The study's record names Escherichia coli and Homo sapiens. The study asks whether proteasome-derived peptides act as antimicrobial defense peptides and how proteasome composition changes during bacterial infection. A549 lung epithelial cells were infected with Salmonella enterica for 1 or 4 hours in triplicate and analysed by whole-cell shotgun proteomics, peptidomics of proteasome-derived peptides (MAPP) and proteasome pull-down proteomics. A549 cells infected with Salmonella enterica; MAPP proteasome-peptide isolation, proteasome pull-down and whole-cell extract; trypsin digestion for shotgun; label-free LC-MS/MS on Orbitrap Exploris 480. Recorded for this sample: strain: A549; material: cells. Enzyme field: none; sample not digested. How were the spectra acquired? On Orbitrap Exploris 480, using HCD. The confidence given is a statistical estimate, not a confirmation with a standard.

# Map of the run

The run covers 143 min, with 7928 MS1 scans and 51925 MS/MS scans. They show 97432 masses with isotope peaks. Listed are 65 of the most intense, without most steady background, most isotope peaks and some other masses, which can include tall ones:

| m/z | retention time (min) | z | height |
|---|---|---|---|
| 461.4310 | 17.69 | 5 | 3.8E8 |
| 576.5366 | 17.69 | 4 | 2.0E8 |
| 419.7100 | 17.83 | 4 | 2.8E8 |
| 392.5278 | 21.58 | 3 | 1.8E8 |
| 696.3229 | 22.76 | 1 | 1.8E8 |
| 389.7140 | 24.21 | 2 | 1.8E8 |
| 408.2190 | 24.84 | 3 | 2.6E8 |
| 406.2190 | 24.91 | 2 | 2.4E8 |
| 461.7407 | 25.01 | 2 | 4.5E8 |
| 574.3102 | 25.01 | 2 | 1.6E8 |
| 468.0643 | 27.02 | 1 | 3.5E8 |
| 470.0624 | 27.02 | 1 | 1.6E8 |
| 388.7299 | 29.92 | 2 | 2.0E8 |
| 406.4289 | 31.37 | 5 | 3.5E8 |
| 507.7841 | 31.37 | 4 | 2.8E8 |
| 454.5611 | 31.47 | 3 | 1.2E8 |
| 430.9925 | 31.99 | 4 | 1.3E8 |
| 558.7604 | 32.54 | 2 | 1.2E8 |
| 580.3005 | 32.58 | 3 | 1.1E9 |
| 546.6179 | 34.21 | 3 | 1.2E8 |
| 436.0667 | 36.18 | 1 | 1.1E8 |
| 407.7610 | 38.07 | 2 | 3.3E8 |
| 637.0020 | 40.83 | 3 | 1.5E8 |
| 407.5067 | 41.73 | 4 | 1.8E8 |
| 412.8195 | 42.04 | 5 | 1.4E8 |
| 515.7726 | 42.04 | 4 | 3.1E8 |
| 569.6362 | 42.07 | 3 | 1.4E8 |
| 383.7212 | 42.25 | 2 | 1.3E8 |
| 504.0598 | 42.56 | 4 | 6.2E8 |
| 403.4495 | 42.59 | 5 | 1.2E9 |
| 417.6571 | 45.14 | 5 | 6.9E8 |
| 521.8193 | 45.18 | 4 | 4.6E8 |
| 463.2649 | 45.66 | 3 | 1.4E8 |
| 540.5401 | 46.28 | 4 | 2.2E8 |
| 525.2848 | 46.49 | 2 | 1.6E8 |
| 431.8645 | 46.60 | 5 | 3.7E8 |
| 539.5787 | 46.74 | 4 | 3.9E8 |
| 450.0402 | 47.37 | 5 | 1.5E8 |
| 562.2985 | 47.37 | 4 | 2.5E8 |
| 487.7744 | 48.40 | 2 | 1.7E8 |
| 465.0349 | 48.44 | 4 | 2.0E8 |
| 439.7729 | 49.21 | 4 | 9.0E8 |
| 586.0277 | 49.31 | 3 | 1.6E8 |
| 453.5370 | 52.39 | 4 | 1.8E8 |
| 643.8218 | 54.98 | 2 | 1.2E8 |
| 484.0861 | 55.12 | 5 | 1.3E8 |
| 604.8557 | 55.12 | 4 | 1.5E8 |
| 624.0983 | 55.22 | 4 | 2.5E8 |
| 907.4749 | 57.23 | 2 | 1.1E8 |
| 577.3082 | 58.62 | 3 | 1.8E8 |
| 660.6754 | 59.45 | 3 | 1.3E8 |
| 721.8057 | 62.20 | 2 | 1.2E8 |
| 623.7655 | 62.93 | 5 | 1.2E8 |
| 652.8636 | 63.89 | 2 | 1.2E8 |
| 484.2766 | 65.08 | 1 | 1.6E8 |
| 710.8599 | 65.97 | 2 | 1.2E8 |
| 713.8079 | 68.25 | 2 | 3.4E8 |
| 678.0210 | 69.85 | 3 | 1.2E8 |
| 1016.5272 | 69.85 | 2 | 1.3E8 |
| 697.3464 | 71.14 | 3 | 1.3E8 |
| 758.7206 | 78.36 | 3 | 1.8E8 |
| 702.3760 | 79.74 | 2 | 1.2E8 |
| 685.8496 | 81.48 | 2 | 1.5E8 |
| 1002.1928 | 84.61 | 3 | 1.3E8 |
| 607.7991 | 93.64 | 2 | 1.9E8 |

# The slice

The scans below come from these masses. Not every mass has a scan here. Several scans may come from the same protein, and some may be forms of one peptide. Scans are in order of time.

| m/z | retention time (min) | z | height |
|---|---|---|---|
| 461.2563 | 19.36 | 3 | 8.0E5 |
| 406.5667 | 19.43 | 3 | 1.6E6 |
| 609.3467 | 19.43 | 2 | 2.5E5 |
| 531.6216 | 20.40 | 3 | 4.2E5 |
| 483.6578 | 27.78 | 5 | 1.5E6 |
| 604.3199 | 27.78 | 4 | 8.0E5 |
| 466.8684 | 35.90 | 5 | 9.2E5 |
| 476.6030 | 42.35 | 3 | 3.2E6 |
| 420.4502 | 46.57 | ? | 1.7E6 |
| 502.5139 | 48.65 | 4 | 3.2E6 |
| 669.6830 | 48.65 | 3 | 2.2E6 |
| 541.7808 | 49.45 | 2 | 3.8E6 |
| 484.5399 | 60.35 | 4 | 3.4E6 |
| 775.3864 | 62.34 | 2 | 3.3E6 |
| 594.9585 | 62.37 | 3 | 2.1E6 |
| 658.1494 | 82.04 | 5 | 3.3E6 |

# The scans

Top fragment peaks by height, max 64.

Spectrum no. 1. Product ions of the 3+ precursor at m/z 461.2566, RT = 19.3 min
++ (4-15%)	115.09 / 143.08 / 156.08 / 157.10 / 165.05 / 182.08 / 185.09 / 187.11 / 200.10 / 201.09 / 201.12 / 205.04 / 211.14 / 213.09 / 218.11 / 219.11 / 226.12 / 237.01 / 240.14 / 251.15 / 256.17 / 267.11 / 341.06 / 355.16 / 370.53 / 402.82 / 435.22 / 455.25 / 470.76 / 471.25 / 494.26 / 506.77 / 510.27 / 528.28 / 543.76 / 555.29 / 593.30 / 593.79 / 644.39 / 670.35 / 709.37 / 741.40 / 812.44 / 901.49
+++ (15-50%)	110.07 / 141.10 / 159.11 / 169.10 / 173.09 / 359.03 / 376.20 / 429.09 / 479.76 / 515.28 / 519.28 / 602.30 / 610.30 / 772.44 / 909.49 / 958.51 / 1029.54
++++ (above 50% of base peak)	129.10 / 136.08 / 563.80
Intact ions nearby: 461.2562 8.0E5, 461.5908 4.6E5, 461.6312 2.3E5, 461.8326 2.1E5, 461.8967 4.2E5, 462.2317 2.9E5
Assignment: AAIPAGEQARAKQA (99%)
Peak assignments: a2 115.09, b2 143.08, y2-H2O 200.10, y2-NH3 201.09, y2 218.11, int. PAG 226.12, b3 256.17, int. PAGE 355.16, y11(3+) 376.20, precursor-H2O(3+) 455.25, y9-H2O(2+) 470.76, y9(2+) 479.76, y10-NH3(2+) 506.77, y10(2+) 515.28, y11-NH3(2+) 555.29, y11(2+) 563.80, y7 772.44, y8 901.49, y9 958.51, y10 1029.54

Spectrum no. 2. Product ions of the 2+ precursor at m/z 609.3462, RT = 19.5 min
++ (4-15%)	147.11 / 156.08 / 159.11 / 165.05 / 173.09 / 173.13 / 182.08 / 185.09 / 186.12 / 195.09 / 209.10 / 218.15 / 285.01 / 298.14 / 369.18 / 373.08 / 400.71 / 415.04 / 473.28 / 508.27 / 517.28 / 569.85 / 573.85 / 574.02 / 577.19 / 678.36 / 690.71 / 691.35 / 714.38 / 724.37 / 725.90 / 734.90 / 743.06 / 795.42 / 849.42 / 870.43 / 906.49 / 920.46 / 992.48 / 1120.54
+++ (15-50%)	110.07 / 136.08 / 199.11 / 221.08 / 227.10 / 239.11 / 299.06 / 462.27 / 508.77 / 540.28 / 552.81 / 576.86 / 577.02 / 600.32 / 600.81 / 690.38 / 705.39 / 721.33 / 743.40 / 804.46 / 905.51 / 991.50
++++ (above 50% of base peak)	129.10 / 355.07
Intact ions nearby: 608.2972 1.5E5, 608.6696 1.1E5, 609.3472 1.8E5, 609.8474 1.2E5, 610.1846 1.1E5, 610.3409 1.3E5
Assignment: LAQTVKDSRTV (90%)
Peak assignments: y4 462.27, y9-H2O(2+) 508.27, y9-NH3(2+) 508.77, y9(2+) 517.28, y10(2+) 552.81, y6 705.39, y7 804.46, y8 905.51

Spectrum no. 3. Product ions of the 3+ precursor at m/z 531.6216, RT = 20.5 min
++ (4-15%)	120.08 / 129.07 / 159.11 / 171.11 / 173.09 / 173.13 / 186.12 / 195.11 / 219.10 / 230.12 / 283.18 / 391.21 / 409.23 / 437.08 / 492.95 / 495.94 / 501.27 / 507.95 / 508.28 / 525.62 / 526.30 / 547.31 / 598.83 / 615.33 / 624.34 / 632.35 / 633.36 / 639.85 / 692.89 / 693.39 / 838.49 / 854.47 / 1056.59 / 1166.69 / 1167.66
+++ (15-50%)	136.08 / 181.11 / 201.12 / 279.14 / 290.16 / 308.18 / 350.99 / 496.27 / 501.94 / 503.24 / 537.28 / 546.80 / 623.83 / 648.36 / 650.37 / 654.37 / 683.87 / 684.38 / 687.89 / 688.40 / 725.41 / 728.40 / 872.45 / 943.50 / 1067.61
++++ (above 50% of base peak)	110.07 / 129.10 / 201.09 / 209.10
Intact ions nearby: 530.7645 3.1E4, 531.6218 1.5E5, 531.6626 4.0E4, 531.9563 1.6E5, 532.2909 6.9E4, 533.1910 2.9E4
Assignment: HAVTQLANRTPGKEA (99%)
Peak assignments: Imm-H 110.07, int. AV 171.11, int. VT-CO 173.13, a2 181.11, int. GK 186.12, y2-H2O 201.09, int. VT 201.12, b2 209.10, y2 219.10, int. TQ 230.12, int. PGK 283.18, b3-H2O 290.16, b3 308.18, b4-H2O 391.21, b4 409.23, b9(2+) 496.27, y5 501.27, precursor-H2O(3+) 525.62, b5 537.28, b10(2+) 546.80, b12-NH3(2+) 615.33, b12(2+) 623.83, b6-H2O 632.35, b6 650.37, y13-H2O(2+) 683.87, b13(2+) 687.89, y13(2+) 692.89, y13(2+) isotope 693.39, y14(2+) 728.40, y8 872.45, y9 943.50, y10 1056.59

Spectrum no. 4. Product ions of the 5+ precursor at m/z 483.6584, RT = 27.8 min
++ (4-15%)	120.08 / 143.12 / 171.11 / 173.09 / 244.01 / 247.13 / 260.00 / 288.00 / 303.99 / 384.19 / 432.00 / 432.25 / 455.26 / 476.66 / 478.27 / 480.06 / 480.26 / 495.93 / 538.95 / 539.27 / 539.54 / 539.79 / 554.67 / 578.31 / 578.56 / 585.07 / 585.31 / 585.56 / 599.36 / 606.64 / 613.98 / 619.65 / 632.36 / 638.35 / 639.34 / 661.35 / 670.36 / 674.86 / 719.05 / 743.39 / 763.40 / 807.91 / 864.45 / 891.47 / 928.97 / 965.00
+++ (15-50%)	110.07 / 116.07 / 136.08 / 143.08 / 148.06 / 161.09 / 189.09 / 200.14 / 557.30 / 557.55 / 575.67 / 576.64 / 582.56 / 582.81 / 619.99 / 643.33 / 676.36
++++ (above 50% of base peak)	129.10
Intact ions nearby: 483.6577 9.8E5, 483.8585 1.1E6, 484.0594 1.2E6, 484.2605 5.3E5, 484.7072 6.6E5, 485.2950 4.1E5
Assignment: STAKVAEIEHAEKEKMKEKVE (99%)
Peak assignments: Imm-H 110.07, y1 148.06, a2 161.09, b2 189.09, y2 247.13, precursor-H2O(5+) 480.06, precursor-NH3(5+) 480.26, y12(3+) 495.93, y13(3+) 538.95, y14(3+) 576.64, y15(3+) 619.65, y15(3+) isotope 619.99, y5 632.36, y10(2+) 639.34, y16(3+) 643.33, y11(2+) 674.86, y17(3+) 676.36, y18(3+) 719.05, y12(2+) 743.39, y6 763.40, y13(2+) 807.91, y14(2+) 864.45, y15(2+) 928.97

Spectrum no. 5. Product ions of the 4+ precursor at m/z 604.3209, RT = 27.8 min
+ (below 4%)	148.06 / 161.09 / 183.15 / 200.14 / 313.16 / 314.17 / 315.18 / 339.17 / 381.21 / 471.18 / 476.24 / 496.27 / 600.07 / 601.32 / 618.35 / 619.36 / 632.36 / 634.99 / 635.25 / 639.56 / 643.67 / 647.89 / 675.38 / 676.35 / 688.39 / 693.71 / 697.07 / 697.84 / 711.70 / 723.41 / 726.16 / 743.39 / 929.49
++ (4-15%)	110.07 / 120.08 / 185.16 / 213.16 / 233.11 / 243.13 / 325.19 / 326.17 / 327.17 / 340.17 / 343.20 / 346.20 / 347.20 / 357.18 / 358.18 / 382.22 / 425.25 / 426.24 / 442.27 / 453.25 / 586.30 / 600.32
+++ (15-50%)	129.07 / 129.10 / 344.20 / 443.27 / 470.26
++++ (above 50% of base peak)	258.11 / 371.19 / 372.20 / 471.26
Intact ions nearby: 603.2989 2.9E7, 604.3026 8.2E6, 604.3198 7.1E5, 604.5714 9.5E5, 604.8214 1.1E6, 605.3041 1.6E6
Same neutral mass as scan 4, at another charge and at about the same time. Recurring here: that scan's y1, y5, y12(2+) and y17(3+).
Assignment: STAKVAEIEHAEKEKMKEKVE (60%); or anything else (40%)
Peak assignments: Imm-H 110.07, y1 148.06, a2 161.09, b4-NH3 371.19, b5-NH3 470.26, y5 632.36, y17(3+) 676.35, y12(2+) 743.39, b9 929.49

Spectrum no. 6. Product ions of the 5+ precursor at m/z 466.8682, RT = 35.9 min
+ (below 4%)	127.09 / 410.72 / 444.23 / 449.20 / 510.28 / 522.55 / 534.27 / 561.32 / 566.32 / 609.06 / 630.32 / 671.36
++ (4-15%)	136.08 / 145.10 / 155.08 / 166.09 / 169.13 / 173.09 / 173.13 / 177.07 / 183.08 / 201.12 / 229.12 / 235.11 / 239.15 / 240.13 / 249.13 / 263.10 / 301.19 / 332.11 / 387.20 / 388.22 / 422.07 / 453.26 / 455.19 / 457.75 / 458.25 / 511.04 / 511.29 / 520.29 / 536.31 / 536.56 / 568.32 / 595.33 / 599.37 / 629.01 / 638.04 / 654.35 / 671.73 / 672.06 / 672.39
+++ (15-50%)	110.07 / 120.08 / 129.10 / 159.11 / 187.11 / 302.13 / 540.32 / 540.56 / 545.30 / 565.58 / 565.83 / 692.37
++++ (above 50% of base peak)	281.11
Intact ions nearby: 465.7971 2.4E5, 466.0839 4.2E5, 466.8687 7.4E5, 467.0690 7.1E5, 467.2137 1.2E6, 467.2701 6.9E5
Assignment: no confident match

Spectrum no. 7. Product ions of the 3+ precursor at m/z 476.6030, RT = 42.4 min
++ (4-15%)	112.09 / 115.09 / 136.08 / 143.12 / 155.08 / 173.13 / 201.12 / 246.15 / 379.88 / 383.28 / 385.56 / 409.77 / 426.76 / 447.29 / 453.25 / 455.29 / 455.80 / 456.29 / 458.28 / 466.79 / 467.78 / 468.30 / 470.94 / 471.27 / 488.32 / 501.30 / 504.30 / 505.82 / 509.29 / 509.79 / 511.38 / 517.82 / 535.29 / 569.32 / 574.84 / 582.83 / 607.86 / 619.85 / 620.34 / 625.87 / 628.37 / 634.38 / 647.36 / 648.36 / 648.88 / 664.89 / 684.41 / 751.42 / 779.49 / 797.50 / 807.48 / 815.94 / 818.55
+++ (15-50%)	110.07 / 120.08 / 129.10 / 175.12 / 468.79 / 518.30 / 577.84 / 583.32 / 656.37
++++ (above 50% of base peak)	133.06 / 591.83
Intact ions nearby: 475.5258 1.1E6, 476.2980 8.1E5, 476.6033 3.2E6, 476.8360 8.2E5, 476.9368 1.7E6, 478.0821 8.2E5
Assignment: RILKHGINCFIN (99%)
Peak assignments: Imm-H 110.07, Imm-R-NH3 112.09, Imm-F 120.08, y1 133.06, y2 246.15, b3 383.28, b7(2+) 409.77, b8-NH3(2+) 458.28, b8(2+) 466.79, b9-H2O(2+) 509.29, b9-NH3(2+) 509.79, b4 511.38, b9(2+) 518.30, b10-H2O(2+) 582.83, b10-NH3(2+) 583.32, b10(2+) 591.83

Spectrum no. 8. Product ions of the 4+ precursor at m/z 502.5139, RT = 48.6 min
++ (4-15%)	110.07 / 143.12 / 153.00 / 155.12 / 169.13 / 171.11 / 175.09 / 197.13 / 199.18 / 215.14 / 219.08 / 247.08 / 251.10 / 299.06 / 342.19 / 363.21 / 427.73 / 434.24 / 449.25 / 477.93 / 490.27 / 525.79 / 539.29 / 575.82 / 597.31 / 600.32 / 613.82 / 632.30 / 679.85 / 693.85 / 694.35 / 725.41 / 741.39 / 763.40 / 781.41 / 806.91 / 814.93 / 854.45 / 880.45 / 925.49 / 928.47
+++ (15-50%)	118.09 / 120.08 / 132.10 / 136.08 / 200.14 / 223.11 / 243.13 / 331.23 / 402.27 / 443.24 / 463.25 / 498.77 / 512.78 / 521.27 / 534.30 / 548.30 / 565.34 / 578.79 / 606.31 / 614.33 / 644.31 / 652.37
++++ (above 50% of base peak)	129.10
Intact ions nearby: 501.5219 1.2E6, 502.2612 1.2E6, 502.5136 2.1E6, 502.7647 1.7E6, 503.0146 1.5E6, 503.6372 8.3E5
Assignment: ANRTPGKEAVAMESYAKAL (99%)
Peak assignments: y1 132.10, Imm-Y 136.08, y3 331.23, b3 342.19, b7(2+) 363.21, y4 402.27, b8(2+) 427.73, int. YAKA 434.24, b4 443.24, b9(2+) 463.25, b10(2+) 512.78, b11-H2O(2+) 539.29, b11(2+) 548.30, y5 565.34, b6 597.31, b12(2+) 613.82, y6 652.37, b7 725.41, y7-H2O 763.40, y7 781.41, b8 854.45, b9 925.49

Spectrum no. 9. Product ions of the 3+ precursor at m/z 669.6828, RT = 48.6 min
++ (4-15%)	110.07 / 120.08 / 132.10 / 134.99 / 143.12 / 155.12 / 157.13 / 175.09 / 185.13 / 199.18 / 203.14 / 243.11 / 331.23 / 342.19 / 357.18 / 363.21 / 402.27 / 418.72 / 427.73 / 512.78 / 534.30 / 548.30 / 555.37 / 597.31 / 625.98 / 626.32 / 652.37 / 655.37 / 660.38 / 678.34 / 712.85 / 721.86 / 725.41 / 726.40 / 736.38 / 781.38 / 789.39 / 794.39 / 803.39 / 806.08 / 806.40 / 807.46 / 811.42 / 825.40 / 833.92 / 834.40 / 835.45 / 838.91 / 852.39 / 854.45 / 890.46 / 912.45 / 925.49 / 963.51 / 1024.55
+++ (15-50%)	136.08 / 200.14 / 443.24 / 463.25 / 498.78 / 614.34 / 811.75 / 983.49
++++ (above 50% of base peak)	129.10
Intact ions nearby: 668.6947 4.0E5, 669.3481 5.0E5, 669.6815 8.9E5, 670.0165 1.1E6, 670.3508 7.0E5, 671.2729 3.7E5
Same neutral mass as scan 8, in a different charge state and at about the same time. Recurring here: that scan's b9, b9(2+), b10(2+), b11(2+), y1, y3, y4 and y6.
Assignment: ANRTPGKEAVAMESYAKAL (99%)
Peak assignments: y1 132.10, Imm-Y 136.08, y2-H2O 185.13, int. AK 200.14, y2 203.14, y3 331.23, b3 342.19, b7(2+) 363.21, y4 402.27, b8-H2O(2+) 418.72, b8(2+) 427.73, b4 443.24, b9(2+) 463.25, b10(2+) 512.78, b11(2+) 548.30, b6 597.31, y6 652.37, b13(2+) 678.34, b14-H2O(2+) 712.85, b14(2+) 721.86, b7 725.41, b15-H2O(2+) 794.39, b15(2+) 803.39, b16(2+) 838.91, b8 854.45, y8 912.45, b9 925.49, y9 983.49, b10 1024.55

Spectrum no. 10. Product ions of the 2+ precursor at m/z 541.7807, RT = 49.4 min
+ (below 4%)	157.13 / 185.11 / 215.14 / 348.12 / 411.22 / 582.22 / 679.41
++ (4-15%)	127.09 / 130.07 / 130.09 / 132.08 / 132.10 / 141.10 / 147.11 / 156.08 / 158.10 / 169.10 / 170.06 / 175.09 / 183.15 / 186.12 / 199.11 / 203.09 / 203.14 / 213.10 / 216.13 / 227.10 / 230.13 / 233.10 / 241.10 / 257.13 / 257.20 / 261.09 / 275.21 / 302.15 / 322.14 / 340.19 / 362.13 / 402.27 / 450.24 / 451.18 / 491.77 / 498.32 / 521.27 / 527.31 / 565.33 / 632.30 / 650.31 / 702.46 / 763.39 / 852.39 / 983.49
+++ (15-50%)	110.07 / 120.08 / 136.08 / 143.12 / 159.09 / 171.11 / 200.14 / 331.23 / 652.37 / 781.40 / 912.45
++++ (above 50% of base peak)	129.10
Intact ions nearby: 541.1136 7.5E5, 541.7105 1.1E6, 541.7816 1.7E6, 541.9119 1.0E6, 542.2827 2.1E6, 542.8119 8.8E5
Against scan 8, the neutral mass is about 924.48 Da lighter. The peaks in common include scan 8's y1, y3, y4, y5 and y6.
Assignment: VAMESYAKAL (99%)
Peak assignments: y1 132.10, Imm-Y 136.08, a2 143.12, b2 171.11, y2 203.14, b3 302.15, int. SYA 322.14, y3 331.23, int. MES 348.12, y4 402.27, int. SYAK 450.24, y5 565.33, y6 652.37, y7-H2O 763.39, y8 912.45, y9 983.49

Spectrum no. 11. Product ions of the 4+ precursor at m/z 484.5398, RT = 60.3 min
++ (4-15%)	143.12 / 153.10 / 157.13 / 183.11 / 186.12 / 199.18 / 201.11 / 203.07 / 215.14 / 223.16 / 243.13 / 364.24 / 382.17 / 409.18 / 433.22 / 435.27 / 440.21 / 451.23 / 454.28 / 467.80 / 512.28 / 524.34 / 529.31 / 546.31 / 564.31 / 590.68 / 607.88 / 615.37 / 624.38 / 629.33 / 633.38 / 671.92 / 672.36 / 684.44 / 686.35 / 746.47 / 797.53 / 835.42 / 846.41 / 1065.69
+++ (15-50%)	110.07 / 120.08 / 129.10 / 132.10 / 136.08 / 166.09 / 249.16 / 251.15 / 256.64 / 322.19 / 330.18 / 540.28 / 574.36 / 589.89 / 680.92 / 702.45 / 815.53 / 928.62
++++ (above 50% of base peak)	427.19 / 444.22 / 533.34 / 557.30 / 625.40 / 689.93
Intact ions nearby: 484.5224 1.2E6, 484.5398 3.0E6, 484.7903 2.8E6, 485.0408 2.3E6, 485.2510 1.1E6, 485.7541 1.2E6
Assignment: KGSGNLEAIHIIKKLGGSL (99%)
Peak assignments: Imm-H 110.07, y1 132.10, b2 186.12, int. LE-CO 215.14, int. IH-CO 223.16, int. LE 243.13, int. IH 251.15, int. AIH 322.19, b4 330.18, int. IHI 364.24, b5-NH3 427.19, int. AIHI 435.27, b5 444.22, int. EAIH 451.23, y10-H2O(2+) 524.34, a6 529.31, y10(2+) 533.34, b6-NH3 540.28, b6 557.30, y6 574.36, y11(2+) 589.89, y12(2+) 625.40, y13-H2O(2+) 680.92, y7-H2O 684.44, b7 686.35, y13(2+) 689.93, y7 702.45, y14(2+) 746.47, y8 815.53, y9 928.62, y10 1065.69

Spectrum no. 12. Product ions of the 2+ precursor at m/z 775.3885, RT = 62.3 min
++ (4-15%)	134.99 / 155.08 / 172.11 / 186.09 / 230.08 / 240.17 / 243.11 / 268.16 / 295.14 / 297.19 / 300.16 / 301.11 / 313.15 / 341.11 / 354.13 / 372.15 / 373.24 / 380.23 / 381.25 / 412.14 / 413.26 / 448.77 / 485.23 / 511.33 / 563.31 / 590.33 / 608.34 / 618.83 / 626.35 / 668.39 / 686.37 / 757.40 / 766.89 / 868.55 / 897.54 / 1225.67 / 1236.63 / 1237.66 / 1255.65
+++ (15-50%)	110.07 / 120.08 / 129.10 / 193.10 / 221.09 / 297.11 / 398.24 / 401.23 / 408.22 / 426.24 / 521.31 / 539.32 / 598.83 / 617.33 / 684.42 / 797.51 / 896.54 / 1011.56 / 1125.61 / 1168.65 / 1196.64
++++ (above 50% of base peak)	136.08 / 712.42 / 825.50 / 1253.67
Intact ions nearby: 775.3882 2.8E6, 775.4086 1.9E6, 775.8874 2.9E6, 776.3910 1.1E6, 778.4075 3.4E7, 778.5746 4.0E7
Assignment: RMLPTIIADNAGYD (99%)
Peak assignments: Imm-Y 136.08, int. NA 186.09, int. GY-CO 193.10, int. GY 221.09, int. DN 230.08, int. NAG 243.11, y2 297.11, int. IAD 300.16, int. ADN 301.11, y3 354.13, int. ADNA 372.15, a3 373.24, b3 401.23, b7(2+) 413.26, b8(2+) 448.77, b10(2+) 563.31, b11(2+) 598.83, b12-NH3(2+) 618.83, a6 684.42, b6 712.42, a7 797.51, b7 825.50, b8 896.54, b9 1011.56, b10 1125.61, a11 1168.65, b11 1196.64, a12 1225.67, b12-NH3 1236.63, b12 1253.67

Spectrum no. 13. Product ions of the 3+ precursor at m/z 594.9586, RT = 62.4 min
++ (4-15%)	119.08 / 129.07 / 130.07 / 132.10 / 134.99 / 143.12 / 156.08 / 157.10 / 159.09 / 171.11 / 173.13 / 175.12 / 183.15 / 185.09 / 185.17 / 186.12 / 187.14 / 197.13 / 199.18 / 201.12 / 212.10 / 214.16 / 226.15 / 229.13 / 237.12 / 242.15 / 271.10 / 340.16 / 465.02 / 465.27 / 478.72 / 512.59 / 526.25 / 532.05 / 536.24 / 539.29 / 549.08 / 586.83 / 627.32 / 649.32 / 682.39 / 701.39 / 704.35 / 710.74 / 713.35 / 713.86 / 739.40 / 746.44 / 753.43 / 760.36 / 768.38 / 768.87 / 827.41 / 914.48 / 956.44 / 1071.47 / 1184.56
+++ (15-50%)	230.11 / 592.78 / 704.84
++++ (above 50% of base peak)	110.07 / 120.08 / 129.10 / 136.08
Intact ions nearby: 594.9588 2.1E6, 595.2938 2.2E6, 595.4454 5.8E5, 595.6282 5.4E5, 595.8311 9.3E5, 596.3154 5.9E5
Assignment: GATQQILDEAERSLHD (99%)
Peak assignments: Imm-H 110.07, b2 129.07, b3-H2O 212.10, b3 230.11, y2 271.10, b4-H2O 340.16, y8(2+) 478.72, y9(2+) 536.24, y10(2+) 592.78, y5 627.32, y11(2+) 649.32, y12-H2O(2+) 704.35, y12-NH3(2+) 704.84, y12(2+) 713.35, y13-H2O(2+) 768.38, y13-NH3(2+) 768.87, b8 827.41, y8 956.44, y9 1071.47, y10 1184.56

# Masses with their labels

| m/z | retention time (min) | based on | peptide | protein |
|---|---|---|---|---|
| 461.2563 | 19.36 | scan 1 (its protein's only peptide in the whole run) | AAIPAGEQARAKQA | MIEF1 (rests on one peptide) |
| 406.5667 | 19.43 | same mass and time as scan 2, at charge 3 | LAQTVKDSRTV | CCT2 |
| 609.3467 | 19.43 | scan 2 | LAQTVKDSRTV | CCT2 |
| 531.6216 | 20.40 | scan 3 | HAVTQLANRTPGKEA | CCT2 |
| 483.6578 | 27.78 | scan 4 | STAKVAEIEHAEKEKMKEKVE | CCT2 |
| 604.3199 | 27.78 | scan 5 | STAKVAEIEHAEKEKMKEKVE (uncertain) | CCT2, if the peptide is right |
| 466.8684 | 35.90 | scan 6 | not assigned | - |
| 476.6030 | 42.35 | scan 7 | RILKHGINCFIN | CCT2 |
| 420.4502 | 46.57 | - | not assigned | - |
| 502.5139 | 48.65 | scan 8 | ANRTPGKEAVAMESYAKAL | CCT2 |
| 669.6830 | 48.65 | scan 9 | ANRTPGKEAVAMESYAKAL | CCT2 |
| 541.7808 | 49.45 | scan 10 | VAMESYAKAL | CCT2 |
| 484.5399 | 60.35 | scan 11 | KGSGNLEAIHIIKKLGGSL | CCT2 |
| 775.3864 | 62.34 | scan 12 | RMLPTIIADNAGYD | CCT2 |
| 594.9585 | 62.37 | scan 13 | GATQQILDEAERSLHD | CCT2 |
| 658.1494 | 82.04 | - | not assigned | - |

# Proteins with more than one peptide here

- Scans 2, 3, 4, 7, 8, 9, 10, 11, 12 and 13: 9 peptides of T-complex protein 1 subunit beta (CCT2, P78371). These scans cover residues 191-209, 260-292, 377-392, 397-407 and 419-457 of its 535 residues. Scan 5 may belong here too.